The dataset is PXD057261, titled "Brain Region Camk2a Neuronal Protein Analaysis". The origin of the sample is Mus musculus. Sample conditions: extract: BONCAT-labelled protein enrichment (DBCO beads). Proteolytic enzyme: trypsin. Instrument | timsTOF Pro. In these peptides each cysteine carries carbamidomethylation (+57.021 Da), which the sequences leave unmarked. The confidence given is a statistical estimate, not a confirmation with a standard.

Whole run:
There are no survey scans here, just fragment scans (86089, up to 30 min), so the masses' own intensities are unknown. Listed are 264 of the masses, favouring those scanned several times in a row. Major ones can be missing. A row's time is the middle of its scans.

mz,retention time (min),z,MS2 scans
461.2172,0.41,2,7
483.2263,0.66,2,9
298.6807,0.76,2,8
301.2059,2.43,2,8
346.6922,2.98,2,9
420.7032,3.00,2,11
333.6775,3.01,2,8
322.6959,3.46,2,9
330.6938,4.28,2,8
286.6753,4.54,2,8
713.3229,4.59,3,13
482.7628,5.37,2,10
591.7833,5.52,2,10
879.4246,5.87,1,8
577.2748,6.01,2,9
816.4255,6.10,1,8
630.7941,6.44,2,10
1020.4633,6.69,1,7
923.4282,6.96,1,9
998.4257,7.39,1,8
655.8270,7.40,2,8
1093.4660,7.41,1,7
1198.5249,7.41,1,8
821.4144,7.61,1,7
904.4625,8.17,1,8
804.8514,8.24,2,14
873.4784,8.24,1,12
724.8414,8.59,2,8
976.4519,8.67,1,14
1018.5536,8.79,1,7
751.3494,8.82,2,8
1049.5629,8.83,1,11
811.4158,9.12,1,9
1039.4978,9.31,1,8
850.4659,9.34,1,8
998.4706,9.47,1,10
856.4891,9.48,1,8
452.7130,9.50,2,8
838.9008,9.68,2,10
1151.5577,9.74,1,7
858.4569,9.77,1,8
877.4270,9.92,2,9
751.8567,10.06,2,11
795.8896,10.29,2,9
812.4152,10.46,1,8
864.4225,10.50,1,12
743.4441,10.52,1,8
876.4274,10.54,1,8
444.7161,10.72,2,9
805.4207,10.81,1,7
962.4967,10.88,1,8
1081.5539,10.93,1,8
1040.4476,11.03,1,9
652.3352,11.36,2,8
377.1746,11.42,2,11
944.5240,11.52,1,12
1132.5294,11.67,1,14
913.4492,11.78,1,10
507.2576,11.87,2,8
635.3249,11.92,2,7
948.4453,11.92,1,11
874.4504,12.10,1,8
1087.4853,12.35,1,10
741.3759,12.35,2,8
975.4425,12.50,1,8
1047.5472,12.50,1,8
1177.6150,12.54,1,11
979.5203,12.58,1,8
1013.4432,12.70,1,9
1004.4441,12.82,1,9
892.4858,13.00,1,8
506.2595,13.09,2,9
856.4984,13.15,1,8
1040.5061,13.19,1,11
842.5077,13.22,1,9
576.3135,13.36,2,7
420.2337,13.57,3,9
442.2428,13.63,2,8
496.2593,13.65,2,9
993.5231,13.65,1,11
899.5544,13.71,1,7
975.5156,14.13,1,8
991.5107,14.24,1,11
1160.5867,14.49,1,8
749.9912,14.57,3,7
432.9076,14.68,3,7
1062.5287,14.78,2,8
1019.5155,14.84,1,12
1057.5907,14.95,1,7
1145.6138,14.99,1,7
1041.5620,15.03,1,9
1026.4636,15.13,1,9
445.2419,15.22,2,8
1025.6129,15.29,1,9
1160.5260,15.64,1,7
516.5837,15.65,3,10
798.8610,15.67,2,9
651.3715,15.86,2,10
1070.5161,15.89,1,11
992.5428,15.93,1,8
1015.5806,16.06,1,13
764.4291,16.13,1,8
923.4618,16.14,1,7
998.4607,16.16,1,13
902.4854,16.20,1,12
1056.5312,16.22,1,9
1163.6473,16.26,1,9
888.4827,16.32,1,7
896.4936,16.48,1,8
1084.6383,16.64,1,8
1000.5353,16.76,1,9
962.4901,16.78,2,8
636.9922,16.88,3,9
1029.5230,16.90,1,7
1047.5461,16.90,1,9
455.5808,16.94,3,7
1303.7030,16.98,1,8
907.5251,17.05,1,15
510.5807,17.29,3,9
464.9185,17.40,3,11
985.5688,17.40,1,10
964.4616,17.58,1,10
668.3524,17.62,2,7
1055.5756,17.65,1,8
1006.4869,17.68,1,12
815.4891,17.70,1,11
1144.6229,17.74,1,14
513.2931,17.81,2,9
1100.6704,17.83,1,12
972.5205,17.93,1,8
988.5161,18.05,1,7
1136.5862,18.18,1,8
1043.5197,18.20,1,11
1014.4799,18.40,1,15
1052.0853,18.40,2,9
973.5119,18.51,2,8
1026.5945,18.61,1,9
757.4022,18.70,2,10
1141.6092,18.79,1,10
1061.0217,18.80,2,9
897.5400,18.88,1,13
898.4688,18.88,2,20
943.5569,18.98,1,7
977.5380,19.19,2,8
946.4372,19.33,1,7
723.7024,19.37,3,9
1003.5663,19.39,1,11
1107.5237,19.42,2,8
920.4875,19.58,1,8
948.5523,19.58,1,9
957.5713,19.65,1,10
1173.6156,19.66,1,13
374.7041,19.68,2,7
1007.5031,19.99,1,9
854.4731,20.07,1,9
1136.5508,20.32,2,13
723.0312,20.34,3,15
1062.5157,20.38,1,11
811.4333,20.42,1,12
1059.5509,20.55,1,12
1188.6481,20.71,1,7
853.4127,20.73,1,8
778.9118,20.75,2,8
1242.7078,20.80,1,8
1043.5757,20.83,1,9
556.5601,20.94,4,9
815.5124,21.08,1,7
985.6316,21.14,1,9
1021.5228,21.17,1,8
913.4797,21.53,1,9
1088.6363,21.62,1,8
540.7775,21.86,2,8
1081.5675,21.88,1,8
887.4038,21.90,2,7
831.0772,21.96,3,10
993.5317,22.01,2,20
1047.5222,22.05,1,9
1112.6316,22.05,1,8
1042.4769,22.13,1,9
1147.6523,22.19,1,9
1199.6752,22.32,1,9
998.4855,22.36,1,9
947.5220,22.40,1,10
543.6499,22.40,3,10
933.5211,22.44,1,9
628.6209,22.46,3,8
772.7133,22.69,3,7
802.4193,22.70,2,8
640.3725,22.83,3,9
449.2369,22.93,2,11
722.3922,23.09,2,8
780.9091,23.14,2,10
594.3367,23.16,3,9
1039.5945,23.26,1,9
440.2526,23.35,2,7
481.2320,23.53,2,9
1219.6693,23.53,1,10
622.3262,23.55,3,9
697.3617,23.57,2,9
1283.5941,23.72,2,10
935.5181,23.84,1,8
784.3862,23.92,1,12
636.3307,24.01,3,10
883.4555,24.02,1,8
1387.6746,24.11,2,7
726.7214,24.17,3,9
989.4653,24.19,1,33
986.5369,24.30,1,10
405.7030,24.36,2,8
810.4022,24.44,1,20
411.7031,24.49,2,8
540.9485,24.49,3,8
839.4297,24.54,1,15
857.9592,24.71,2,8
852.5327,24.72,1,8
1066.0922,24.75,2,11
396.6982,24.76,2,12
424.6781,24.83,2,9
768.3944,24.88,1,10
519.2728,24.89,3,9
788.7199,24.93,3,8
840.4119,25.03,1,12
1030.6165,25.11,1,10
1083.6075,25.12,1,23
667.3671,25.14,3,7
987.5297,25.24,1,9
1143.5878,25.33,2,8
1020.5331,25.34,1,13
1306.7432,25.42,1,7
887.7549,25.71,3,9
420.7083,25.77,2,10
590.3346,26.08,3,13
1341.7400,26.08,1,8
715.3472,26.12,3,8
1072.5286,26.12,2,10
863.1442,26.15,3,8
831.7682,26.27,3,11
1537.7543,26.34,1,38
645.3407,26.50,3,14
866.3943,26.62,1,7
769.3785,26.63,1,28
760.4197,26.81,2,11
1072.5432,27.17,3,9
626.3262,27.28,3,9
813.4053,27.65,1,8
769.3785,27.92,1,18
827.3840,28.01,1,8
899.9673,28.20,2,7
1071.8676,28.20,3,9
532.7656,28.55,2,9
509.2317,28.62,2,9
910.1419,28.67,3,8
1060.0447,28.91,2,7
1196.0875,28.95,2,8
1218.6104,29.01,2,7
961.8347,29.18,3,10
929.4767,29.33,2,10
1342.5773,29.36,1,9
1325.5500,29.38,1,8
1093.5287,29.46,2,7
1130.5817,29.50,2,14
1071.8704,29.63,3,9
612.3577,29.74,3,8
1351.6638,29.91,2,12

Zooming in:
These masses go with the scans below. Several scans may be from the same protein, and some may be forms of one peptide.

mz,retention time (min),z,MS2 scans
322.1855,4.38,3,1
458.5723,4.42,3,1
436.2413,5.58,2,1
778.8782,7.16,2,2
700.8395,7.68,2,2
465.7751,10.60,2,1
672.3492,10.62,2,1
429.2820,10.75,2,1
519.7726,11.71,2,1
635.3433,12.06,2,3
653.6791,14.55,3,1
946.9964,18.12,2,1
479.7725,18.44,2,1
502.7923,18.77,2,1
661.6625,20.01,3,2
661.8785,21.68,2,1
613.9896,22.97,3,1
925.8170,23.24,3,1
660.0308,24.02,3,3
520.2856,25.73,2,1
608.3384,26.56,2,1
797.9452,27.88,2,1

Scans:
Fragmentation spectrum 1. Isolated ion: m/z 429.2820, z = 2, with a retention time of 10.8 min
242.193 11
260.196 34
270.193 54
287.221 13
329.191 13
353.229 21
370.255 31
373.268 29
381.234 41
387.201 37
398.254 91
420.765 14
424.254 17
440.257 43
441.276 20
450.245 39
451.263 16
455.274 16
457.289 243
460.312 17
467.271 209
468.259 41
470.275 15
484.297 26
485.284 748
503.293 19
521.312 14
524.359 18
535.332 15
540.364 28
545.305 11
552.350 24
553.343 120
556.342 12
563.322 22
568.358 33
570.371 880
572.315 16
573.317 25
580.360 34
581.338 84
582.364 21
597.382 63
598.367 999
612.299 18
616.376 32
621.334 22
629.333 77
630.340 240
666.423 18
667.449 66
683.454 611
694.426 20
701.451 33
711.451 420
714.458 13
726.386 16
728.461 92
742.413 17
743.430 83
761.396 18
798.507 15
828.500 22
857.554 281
What each peak is: 260.196 [y2 +LK], 460.312 [y4 +SL], 701.451 [y6 +LQ], 270.193 [b2 +RL], 398.254 [b3 +Q], 485.284 [b4 +S], 598.367 [b5 +L], 711.451 [b6 +L], 683.454 [y6-H2O], 467.271 [b4-H2O], 468.259 [b4-NH3], 580.360 [b5-H2O], 581.338 [b5-NH3], 694.426 [b6-NH3], 242.193 [a2], 370.255 [a3], 457.289 [a4], 570.371 [a5], 420.765 [parent-NH3++], 857.554 [parent]
Ranking:
1. RLQSLLK - 0.80
2. RLQSIIK - 0.10
Protein: Aldehyde dehydrogenase family 3 member A2 (Aldh3a2, P47740) (or a close relative)

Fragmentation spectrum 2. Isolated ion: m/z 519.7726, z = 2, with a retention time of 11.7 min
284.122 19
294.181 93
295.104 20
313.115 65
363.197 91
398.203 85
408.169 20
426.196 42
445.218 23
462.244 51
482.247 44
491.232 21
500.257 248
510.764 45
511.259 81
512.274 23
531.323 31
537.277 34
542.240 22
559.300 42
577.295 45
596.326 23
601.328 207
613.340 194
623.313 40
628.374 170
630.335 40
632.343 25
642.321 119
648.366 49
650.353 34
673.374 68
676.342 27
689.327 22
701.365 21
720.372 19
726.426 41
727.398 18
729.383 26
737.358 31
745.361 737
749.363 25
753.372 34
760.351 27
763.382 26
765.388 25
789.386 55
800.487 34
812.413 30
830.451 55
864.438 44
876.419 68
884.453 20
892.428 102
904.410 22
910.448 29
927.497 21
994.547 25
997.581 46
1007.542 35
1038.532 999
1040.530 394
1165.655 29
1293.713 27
What each peak is: 294.181 [y2 +FK], 577.295 [y5 +PAD], 830.451 [y7 +PR], 927.497 [y8 +P], 462.244 [b4], 559.300 [b5 +P], 630.335 [b6 +A], 745.361 [b7 +D], 892.428 [b8 +F], 445.218 [b4-NH3], 864.438 [a8], 510.764 [parent-H2O++], 511.259 [parent-NH3++], 1038.532 [parent], 284.122 [int(PAD)], 537.277 [int(PRPAD)]
Ranking:
1. (-17.03)-QPPRPADFK - 0.99
Protein: Ras-related protein Rab-12 (Rab12, P35283)

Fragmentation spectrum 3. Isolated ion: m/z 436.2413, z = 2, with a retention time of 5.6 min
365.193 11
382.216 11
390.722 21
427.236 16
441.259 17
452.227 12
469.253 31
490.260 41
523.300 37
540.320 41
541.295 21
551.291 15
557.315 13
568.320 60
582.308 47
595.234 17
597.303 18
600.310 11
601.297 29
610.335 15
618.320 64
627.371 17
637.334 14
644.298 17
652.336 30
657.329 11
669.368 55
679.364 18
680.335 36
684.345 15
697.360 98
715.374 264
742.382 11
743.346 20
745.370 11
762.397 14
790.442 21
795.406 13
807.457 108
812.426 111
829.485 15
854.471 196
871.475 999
What each peak is: 490.260 [y4], 618.320 [y5 +Q], 715.374 [y6 +P], 382.216 [b3 +RPQ], 469.253 [b4 +S], 568.320 [b5 +V], 697.360 [b6 +E], 600.310 [y5-H2O], 601.297 [y5-NH3], 365.193 [b3-NH3], 452.227 [b4-NH3], 551.291 [b5-NH3], 679.364 [b6-H2O], 680.335 [b6-NH3], 441.259 [a4], 669.368 [a6], 427.236 [parent-H2O++], 871.475 [parent]
Ranking:
1. RPQSVER - 0.99
Protein: Etoposide-induced protein 2.4 (Ei24, Q61070)

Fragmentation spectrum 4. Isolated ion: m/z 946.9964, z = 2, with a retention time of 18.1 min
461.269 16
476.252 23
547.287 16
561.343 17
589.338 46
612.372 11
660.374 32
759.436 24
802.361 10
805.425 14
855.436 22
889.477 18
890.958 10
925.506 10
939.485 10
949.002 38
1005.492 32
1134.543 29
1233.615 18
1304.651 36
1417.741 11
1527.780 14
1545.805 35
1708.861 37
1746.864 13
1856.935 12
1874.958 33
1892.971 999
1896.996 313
What each peak is: 805.425 [y6], 1005.492 [y8 +AE], 1134.543 [y9 +E], 1233.615 [y10 +V], 1417.741 [y12 +LA], 1545.805 [y13 +Q], 1708.861 [y14 +Y], 476.252 [b4], 589.338 [b5 +L], 660.374 [b6 +A], 759.436 [b7 +V], 1304.651 [b12], 1746.864 [b15 +QKW], 1527.780 [y13-H2O], 561.343 [a5], 1892.971 [parent]
Ranking:
1. IAYQLAVEAESEQKWK - 0.99
Protein: Coatomer subunit beta' (Copb2, O55029)

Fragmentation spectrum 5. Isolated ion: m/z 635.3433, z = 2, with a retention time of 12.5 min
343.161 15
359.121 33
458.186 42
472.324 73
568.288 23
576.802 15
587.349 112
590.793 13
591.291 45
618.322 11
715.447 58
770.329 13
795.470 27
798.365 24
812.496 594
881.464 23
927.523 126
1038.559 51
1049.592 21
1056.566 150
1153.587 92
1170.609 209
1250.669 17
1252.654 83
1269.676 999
What each peak is: 472.324 [y4], 587.349 [y5 +D], 715.447 [y6 +K], 812.496 [y7 +P], 927.523 [y8 +D], 1056.566 [y9 +E], 1170.609 [y10 +N], 343.161 [b3 +VNE], 458.186 [b4 +D], 798.365 [b7 +PKD], 795.470 [y7-NH3], 1038.559 [y9-H2O], 1153.587 [y10-NH3], 576.802 [y10-H2O++], 1269.676 [parent], 359.121 [int(NED)]
Ranking:
1. VNEDPKDALLR - 0.99
Protein: Kinesin-like protein KIF3B (Kif3b, Q61771)

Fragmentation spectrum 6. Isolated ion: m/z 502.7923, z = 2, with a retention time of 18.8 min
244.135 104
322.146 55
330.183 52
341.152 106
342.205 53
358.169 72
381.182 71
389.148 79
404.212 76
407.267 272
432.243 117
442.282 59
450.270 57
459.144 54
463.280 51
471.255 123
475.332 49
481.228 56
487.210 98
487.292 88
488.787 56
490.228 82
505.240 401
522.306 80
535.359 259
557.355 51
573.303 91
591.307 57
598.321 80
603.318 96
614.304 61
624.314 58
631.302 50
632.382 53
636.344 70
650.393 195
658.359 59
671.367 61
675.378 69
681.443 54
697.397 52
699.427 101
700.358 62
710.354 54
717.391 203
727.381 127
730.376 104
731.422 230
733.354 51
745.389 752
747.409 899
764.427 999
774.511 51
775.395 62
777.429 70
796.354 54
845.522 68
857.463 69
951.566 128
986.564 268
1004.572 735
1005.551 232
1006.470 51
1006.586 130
What each peak is: 407.267 [y3 +FIK], 535.359 [y4 +K], 650.393 [y5 +D], 764.427 [y6 +N], 598.321 [b5], 745.389 [b6 +F], 632.382 [y5-H2O], 747.409 [y6-NH3], 727.381 [b6-H2O], 717.391 [a6], 505.240 [int(NDKF)]
Ranking:
1. (+27.99)-LVNDKFIK - 0.85
Protein: Synaptic vesicle glycoprotein 2B (Sv2b, Q8BG39)

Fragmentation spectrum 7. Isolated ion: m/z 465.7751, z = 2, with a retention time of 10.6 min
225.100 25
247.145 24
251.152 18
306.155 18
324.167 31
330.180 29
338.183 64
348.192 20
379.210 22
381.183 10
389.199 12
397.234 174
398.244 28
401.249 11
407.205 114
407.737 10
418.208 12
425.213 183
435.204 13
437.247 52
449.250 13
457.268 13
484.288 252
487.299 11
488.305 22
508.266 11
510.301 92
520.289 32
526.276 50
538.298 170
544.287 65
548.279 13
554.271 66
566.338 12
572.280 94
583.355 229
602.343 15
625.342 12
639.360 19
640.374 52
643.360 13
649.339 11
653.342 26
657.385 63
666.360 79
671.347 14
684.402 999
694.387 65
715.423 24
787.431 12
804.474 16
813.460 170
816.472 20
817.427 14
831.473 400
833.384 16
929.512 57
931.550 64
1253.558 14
What each peak is: 484.288 [y4], 583.355 [y5 +V], 684.402 [y6 +T], 831.473 [y7 +F], 247.145 [b2 +VF], 348.192 [b3 +T], 671.347 [b6 +VSH], 566.338 [y5-NH3], 813.460 [y7-H2O], 330.180 [b3-H2O], 653.342 [b6-H2O], 643.360 [a6], 457.268 [parent-NH3++], 225.100 [int(SH)], 251.152 [int(HI)], 306.155 [int(VSH-H2O)], 324.167 [int(VSH)], 338.183 [int(SHI)], 425.213 [int(TVSH)]
Ranking:
1. VFTVSHIK - 0.99
Protein: Synaptic vesicle glycoprotein 2B (Sv2b, Q8BG39)

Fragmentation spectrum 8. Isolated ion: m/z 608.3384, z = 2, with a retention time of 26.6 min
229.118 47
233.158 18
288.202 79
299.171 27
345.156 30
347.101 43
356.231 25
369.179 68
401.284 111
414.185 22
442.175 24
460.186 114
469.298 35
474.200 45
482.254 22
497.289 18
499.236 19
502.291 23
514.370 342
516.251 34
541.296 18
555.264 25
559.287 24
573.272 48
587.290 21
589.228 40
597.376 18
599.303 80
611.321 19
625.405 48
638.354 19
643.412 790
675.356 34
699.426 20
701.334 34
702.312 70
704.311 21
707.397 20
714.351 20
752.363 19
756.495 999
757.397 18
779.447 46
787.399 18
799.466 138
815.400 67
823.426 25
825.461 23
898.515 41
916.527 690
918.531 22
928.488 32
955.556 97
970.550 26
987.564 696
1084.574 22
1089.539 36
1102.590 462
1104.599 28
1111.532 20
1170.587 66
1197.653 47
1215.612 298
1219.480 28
What each peak is: 288.202 [y2 +IR], 401.284 [y3 +L], 514.370 [y4 +L], 643.412 [y5 +E], 756.495 [y6 +L], 916.527 [y7 +C], 987.564 [y8 +A], 1102.590 [y9 +D], 229.118 [b2 +LD], 460.186 [b4 +AC], 573.272 [b5 +L], 702.312 [b6 +E], 815.400 [b7 +L], 928.488 [b8 +L], 625.405 [y5-H2O], 898.515 [y7-H2O], 1084.574 [y9-H2O], 442.175 [b4-H2O], 555.264 [b5-H2O], 787.399 [a7], 345.156 [int(ACL)], 347.101 [int(DAC)], 469.298 [int(LELL)], 474.200 [int(ACLE)], 516.251 [int(CLEL)]
Ranking:
1. LDACLELLIR - 0.99
Protein: Coatomer subunit beta' (Copb2, O55029)

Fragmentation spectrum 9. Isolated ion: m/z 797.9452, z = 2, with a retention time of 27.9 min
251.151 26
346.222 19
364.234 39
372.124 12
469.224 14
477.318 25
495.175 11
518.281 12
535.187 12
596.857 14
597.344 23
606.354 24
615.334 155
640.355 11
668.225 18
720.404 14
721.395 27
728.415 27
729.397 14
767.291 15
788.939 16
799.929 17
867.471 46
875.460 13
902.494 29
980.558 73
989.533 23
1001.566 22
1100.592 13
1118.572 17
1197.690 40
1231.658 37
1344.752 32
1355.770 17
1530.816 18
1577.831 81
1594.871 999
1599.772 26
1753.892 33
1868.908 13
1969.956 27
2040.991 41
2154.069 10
What each peak is: 518.281 [y4], 615.334 [y5 +P], 728.415 [y6 +I], 989.533 [y8 +NF], 1118.572 [y9 +E], 1231.658 [y10 +I], 1344.752 [y11 +I], 251.151 [b2 +HL], 364.234 [b3 +I], 477.318 [b4 +I], 606.354 [b5 +E], 720.404 [b6 +N], 867.471 [b7 +F], 980.558 [b8 +I], 346.222 [b3-H2O], 788.939 [parent-H2O++]
Ranking:
1. HLIIENFIPLEEK - 0.99
Protein: Kinesin-like protein KIF3B (Kif3b, Q61771)

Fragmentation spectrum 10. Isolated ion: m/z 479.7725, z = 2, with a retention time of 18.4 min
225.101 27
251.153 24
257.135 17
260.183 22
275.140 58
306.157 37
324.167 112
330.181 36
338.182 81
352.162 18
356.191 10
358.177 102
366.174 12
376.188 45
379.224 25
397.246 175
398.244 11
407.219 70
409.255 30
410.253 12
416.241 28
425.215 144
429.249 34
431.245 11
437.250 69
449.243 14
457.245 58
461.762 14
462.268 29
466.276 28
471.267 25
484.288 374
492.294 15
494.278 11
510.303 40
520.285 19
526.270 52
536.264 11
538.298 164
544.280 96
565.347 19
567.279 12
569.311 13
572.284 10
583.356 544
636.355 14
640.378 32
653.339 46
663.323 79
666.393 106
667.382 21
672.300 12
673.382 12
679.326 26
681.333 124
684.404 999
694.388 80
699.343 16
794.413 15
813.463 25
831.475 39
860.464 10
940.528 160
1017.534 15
Compared with scan 7, the neutral mass is about 27.99 Da heavier. Shared peaks include that scan's y4, y5, y6 and y7. Moved by the same mass: scan 7's b2 to 275.140, b3 to 376.188, b6 to 699.343.
What each peak is: 484.288 [y4], 583.356 [y5 +V], 684.404 [y6 +T], 831.475 [y7 +F], 416.241 [y7++], 275.140 [b2 +(+27.99)-VF], 376.188 [b3 +T], 699.343 [b6 +VSH], 466.276 [y4-H2O], 565.347 [y5-H2O], 666.393 [y6-H2O], 667.382 [y6-NH3], 813.463 [y7-H2O], 358.177 [b3-H2O], 457.245 [b4-H2O], 544.280 [b5-H2O], 681.333 [b6-H2O], 794.413 [b7-H2O], 251.153 [int(HI)], 306.157 [int(VSH-H2O)], 324.167 [int(VSH)], 338.182 [int(SHI)], 425.215 [int(TVSH)], 437.250 [int(VSHI)]
Ranking:
1. (+27.99)-VFTVSHIK - 0.85
Protein: Synaptic vesicle glycoprotein 2B (Sv2b, Q8BG39)

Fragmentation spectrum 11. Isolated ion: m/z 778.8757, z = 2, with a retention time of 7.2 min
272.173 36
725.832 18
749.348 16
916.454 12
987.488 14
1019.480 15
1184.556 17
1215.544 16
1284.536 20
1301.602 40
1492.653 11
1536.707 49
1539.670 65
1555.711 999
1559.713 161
What each peak is: 1184.556 [y10]
Ranking:
1. EIEHVM(+15.99)NVGNQNR via the M+1 peak - 0.55
Protein: Kinesin-like protein KIF3B (Kif3b, Q61771), if the peptide is right

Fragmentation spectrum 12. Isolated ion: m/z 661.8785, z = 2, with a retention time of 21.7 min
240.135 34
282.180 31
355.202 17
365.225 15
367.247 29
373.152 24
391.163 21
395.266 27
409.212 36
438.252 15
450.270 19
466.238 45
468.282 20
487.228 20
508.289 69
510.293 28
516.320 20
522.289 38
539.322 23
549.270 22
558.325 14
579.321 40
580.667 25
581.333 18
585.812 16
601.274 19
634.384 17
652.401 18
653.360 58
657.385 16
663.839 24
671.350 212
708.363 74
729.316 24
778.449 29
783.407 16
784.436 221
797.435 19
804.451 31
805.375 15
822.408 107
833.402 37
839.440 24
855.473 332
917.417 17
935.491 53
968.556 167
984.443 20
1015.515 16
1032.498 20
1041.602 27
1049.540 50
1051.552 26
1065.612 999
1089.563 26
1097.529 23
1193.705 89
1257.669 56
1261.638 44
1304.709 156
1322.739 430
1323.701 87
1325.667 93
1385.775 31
What each peak is: 508.289 [y4], 671.350 [y5 +Y], 784.436 [y6 +L], 855.473 [y7 +A], 968.556 [y8 +L], 1065.612 [y9 +P], 1193.705 [y10 +K], 355.202 [b3 +EKP], 468.282 [b4 +L], 539.322 [b5 +A], 652.401 [b6 +L], 240.135 [b2-H2O], 450.270 [b4-H2O], 522.289 [b5-NH3], 653.360 [parent-NH3++], 1322.739 [parent], 282.180 [int(PLA)], 395.266 [int(PLAL)], 558.325 [int(PLALY)]
Ranking:
1. EKPLALYVFSR - 0.99
Protein: Aldehyde dehydrogenase family 3 member A2 (Aldh3a2, P47740)

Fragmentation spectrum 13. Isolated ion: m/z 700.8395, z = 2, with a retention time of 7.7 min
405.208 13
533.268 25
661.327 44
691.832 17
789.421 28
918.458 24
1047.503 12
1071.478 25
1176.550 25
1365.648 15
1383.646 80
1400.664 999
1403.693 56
What each peak is: 405.208 [y3 +TER], 533.268 [y4 +Q], 661.327 [y5 +Q], 789.421 [y6 +K], 918.458 [y7 +E], 1047.503 [y8 +E], 1176.550 [y9 +E], 691.832 [parent-H2O++], 1400.664 [parent]
Ranking:
1. (-17.03)-QIEEEKQQTER - 0.90
Protein: Arginine/serine-rich protein PNISR (Pnisr, A2AJT4)

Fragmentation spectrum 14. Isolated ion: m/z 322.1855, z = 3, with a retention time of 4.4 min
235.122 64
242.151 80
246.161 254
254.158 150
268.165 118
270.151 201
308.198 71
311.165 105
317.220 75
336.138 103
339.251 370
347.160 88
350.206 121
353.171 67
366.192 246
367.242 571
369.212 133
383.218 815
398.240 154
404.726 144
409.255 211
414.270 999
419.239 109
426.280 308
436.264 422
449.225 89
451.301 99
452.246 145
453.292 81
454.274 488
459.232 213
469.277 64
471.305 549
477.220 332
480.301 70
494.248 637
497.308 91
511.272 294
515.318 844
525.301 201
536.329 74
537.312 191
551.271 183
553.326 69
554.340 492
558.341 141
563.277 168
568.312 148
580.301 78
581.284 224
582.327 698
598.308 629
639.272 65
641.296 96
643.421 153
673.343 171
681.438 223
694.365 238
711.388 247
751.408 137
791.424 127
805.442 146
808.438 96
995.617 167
What each peak is: 383.218 [y3 +HAR], 511.272 [y4 +Q], 598.308 [y5 +S], 711.388 [y6 +L], 808.438 [y7 +P], 404.726 [y7++], 270.151 [y7+++], 254.158 [b2 +RP], 367.242 [b3 +L], 454.274 [b4 +S], 582.327 [b5 +Q], 366.192 [y3-NH3], 494.248 [y4-NH3], 580.301 [y5-H2O], 581.284 [y5-NH3], 694.365 [y6-NH3], 791.424 [y7-NH3], 436.264 [b4-H2O], 339.251 [a3], 426.280 [a4], 554.340 [a5]
Ranking:
1. RPLSQHAR - 0.99
Protein: Kinesin-like protein KIF3B (Kif3b, Q61771)

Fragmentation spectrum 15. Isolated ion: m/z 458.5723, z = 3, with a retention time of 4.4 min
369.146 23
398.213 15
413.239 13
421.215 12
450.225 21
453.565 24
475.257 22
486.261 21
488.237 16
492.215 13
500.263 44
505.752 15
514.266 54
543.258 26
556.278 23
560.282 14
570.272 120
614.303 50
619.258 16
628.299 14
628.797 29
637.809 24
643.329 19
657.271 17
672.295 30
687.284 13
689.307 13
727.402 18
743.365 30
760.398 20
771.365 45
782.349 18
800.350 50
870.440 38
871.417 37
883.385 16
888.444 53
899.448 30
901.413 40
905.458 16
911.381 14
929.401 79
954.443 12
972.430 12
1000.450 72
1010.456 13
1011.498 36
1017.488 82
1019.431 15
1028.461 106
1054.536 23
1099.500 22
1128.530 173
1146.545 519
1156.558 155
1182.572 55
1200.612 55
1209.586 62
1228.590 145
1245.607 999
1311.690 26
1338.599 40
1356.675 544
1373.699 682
What each peak is: 475.257 [y4], 760.398 [y6 +RE], 888.444 [y7 +Q], 1017.488 [y8 +E], 1146.545 [y9 +E], 1245.607 [y10 +V], 486.261 [b4], 614.303 [b5 +Q], 899.448 [b7 +RE], 450.225 [b7++], 514.266 [b8++ +Q], 1156.558 [b9 +E], 743.365 [y6-NH3], 870.440 [y7-H2O], 871.417 [y7-NH3], 1000.450 [y8-NH3], 1128.530 [y9-H2O], 1228.590 [y10-NH3], 505.752 [b8-NH3++], 570.272 [b9-NH3++], 1209.586 [b10-H2O], 1373.699 [parent]
Ranking:
1. KVEEQREQEAK - 0.99
Protein: Actin-binding protein WASF1 (Wasf1, Q8R5H6)

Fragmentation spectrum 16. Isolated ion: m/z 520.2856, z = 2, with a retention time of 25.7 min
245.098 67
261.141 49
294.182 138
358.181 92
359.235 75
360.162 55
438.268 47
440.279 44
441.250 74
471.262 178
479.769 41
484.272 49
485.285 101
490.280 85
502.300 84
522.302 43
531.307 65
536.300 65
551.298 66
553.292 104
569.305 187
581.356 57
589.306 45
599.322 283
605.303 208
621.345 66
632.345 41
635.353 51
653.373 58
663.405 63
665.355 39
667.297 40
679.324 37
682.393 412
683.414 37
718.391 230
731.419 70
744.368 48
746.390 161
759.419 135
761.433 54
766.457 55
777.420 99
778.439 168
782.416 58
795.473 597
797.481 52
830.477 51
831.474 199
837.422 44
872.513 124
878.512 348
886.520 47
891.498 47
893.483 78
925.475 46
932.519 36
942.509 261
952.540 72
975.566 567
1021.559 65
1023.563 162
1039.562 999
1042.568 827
What each peak is: 294.182 [y2 +FK], 441.250 [y3 +F], 569.305 [y4 +Q], 682.393 [y5 +L], 795.473 [y6 +L], 942.509 [y7 +M(+15.99)], 245.098 [b2 +PM(+15.99)], 358.181 [b3 +L], 471.262 [b4 +L], 599.322 [b5 +Q], 746.390 [b6 +F], 551.298 [y4-H2O], 665.355 [y5-NH3], 778.439 [y6-NH3], 878.512 [y7-CH4SO], 925.475 [y7-NH3], 718.391 [a6], 1039.562 [parent], 502.300 [int(LLQF)]
Ranking:
1. PM(+15.99)LLQFFK - 0.99
Protein: Ubiquitin carboxyl-terminal hydrolase 7 (Usp7, Q6A4J8)

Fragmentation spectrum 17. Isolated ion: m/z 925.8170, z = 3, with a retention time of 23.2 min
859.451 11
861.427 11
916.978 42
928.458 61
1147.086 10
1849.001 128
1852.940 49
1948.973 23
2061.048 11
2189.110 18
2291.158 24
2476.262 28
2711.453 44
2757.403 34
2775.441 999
What each peak is: 916.978 [y15++], 2061.048 [y17 +LD], 2189.110 [y18 +Q], 2476.262 [y21 +SVT], 859.451 [y14-H2O++], 2775.441 [parent]
Ranking:
1. LSVSVTQLDPKEEELSLQDITM(+15.99)RK - 0.60
Protein: Actin-binding protein WASF1 (Wasf1, Q8R5H6), if the peptide is right

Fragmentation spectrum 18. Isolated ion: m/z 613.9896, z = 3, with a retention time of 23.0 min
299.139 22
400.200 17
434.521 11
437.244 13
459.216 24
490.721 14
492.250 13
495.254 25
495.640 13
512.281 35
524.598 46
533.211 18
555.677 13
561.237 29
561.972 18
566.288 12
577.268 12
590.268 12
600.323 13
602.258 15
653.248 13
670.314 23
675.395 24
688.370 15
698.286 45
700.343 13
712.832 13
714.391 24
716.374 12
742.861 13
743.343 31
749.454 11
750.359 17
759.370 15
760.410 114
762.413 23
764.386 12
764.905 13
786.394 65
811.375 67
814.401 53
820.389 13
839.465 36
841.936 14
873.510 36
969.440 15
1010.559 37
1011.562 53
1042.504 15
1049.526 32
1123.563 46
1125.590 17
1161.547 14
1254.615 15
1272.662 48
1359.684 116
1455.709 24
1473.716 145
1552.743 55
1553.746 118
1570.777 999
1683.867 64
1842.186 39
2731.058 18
What each peak is: 760.410 [y6], 873.510 [y7 +I], 437.244 [y7++], 1010.559 [y8 +H], 1125.590 [y9 +D], 1272.662 [y10 +F], 1359.684 [y11 +S], 1473.716 [y12 +N], 1570.777 [y13 +P], 1683.867 [y14 +I], 1254.615 [y10-H2O], 1455.709 [y12-H2O], 1552.743 [y13-H2O], 1553.746 [y13-NH3]
Ranking:
1. GVIPNSFDHIFTHISR - 0.99
Protein: Kinesin-like protein KIF3B (Kif3b, Q61771)

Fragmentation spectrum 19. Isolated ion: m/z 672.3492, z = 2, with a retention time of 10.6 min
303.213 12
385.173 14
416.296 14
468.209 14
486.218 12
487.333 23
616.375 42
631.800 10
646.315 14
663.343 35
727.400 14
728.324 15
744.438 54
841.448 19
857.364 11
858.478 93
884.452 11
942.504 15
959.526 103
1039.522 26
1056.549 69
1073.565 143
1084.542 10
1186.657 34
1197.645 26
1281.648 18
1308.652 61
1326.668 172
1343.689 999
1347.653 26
What each peak is: 303.213 [y2 +KR], 487.333 [y4 +IA], 616.375 [y5 +E], 744.438 [y6 +Q], 728.324 [b7], 857.364 [b8 +E], 727.400 [y6-NH3], 663.343 [parent-H2O++], 1343.689 [parent]
Ranking:
1. ANDDIAQEIAKR - 0.90
Protein: Protein O-glucosyltransferase 1 (Poglut1, Q8BYB9)

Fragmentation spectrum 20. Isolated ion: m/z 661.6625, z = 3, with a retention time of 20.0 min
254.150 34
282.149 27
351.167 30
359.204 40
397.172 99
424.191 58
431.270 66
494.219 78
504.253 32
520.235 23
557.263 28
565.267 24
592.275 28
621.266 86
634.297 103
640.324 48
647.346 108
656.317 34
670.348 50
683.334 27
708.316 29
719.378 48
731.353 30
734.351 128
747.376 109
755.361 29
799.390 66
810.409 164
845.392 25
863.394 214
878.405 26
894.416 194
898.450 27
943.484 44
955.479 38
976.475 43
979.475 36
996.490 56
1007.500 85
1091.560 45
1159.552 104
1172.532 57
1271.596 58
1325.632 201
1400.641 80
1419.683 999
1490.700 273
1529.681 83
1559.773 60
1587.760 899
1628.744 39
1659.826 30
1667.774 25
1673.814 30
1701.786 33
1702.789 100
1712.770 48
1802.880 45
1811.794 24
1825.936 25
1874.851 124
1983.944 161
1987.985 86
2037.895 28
What each peak is: 359.204 [y3 +PSR], 621.266 [y5 +DM(+15.99)], 734.351 [y6 +L], 863.394 [y7 +E], 976.475 [y8 +L], 634.297 [b5], 747.376 [b6 +I], 894.416 [b7 +M(+15.99)], 1007.500 [b8 +L], 504.253 [b8++], 670.348 [y6-CH4SO], 799.390 [y7-CH4SO], 1802.880 [y15-NH3], 640.324 [parent-CH4SO+++]
Ranking:
1. YRAENIM(+15.99)LLELDM(+15.99)PSR - 0.99
Protein: Kinesin-like protein KIF3B (Kif3b, Q61771)

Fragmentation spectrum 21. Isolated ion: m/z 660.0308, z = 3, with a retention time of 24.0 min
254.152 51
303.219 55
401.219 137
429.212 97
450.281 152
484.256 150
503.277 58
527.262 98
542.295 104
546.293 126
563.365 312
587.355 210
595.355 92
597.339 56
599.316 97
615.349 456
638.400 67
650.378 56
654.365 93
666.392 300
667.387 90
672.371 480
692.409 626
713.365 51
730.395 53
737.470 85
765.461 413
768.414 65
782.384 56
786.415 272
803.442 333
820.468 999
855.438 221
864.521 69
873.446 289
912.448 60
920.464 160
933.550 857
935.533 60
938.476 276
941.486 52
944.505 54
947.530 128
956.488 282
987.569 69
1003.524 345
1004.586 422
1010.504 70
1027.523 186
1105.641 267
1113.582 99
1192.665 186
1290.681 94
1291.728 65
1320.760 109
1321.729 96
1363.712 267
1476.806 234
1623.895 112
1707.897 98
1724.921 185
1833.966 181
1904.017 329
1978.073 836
What each peak is: -
Ranking: no reliable match

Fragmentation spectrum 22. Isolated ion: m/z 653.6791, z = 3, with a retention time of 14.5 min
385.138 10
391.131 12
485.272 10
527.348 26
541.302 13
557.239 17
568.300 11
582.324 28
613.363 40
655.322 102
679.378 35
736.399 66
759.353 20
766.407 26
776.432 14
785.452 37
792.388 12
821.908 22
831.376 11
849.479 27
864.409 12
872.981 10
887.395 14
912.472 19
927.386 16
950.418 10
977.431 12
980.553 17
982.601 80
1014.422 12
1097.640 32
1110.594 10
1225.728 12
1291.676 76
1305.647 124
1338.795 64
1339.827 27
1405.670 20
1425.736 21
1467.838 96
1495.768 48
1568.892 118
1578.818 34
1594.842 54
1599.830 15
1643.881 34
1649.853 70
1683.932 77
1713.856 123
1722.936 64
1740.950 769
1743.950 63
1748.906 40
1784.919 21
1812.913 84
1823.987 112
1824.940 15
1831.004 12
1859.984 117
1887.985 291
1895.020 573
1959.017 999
What each peak is: 527.348 [y5], 982.601 [y9], 1097.640 [y10 +D], 1225.728 [y11 +K], 613.363 [y11++], 1338.795 [y12 +I], 1467.838 [y13 +E], 1568.892 [y14 +T], 1683.932 [y15 +D], 1740.950 [y16 +G], 1887.985 [y17 +M(+15.99)], 391.131 [b4], 977.431 [b9], 821.908 [b15++], 1713.856 [b16 +A], 1812.913 [b17 +V], 776.432 [y14-NH3++], 1722.936 [y16-H2O], 1823.987 [y17-CH4SO], 1578.818 [b15-CH4SO], 1649.853 [b16-CH4SO], 1748.906 [b17-CH4SO], 1784.919 [a17], 1959.017 [parent]
Ranking:
1. AM(+15.99)GDTEIKDGERLPLAVK - 0.99
Protein: Coatomer subunit beta' (Copb2, O55029)

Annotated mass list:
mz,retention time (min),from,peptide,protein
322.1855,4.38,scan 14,RPLSQHAR,Kif3b
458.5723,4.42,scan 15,KVEEQREQEAK,Wasf1
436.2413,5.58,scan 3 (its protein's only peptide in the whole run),RPQSVER,Ei24 (rests on one peptide)
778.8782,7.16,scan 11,EIEHVM(+15.99)NVGNQNR via the M+1 peak (uncertain),"Kif3b, if the peptide is right"
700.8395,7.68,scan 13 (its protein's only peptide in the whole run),(-17.03)-QIEEEKQQTER,Pnisr (rests on one peptide)
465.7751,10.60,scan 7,VFTVSHIK,Sv2b
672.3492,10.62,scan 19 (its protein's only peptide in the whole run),ANDDIAQEIAKR,Poglut1 (rests on one peptide)
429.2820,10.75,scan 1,RLQSLLK (I or L uncertain),Aldh3a2 (or a close relative)
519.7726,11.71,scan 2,(-17.03)-QPPRPADFK,Rab12
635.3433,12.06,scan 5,VNEDPKDALLR,Kif3b
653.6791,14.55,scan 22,AM(+15.99)GDTEIKDGERLPLAVK,Copb2
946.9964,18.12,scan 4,IAYQLAVEAESEQKWK,Copb2
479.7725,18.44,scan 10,(+27.99)-VFTVSHIK,Sv2b
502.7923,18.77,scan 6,(+27.99)-LVNDKFIK,Sv2b
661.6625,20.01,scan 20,YRAENIM(+15.99)LLELDM(+15.99)PSR,Kif3b
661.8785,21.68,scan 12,EKPLALYVFSR,Aldh3a2
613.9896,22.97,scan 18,GVIPNSFDHIFTHISR,Kif3b
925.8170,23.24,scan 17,LSVSVTQLDPKEEELSLQDITM(+15.99)RK (uncertain),"Wasf1, if the peptide is right"
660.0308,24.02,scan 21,not assigned,-
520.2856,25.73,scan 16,PM(+15.99)LLQFFK,Usp7
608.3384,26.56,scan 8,LDACLELLIR,Copb2
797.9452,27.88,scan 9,HLIIENFIPLEEK,Kif3b

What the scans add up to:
- Scans 1 and 12: 2 peptides of Aldehyde dehydrogenase family 3 member A2 (Aldh3a2, P47740). These scans cover residues 290-296 and 356-366 of its 484 residues. 1 of the peptides could also come from a close relative.
- Scans 4, 8 and 22: 3 peptides of Coatomer subunit beta' (Copb2, O55029). These scans cover residues 329-346, 656-671 and 738-747 of its 905 residues.
- Scans 5, 9, 14, 18 and 20: 5 peptides of Kinesin-like protein KIF3B (Kif3b, Q61771). These scans cover residues 117-132, 346-356, 584-596, 637-644 and 655-670 of its 747 residues. Scan 11 may belong here too.
- Scans 6, 7 and 10: 2 peptides of Synaptic vesicle glycoprotein 2B (Sv2b, Q8BG39). These scans cover residues 334-341 and 454-461 of its 683 residues.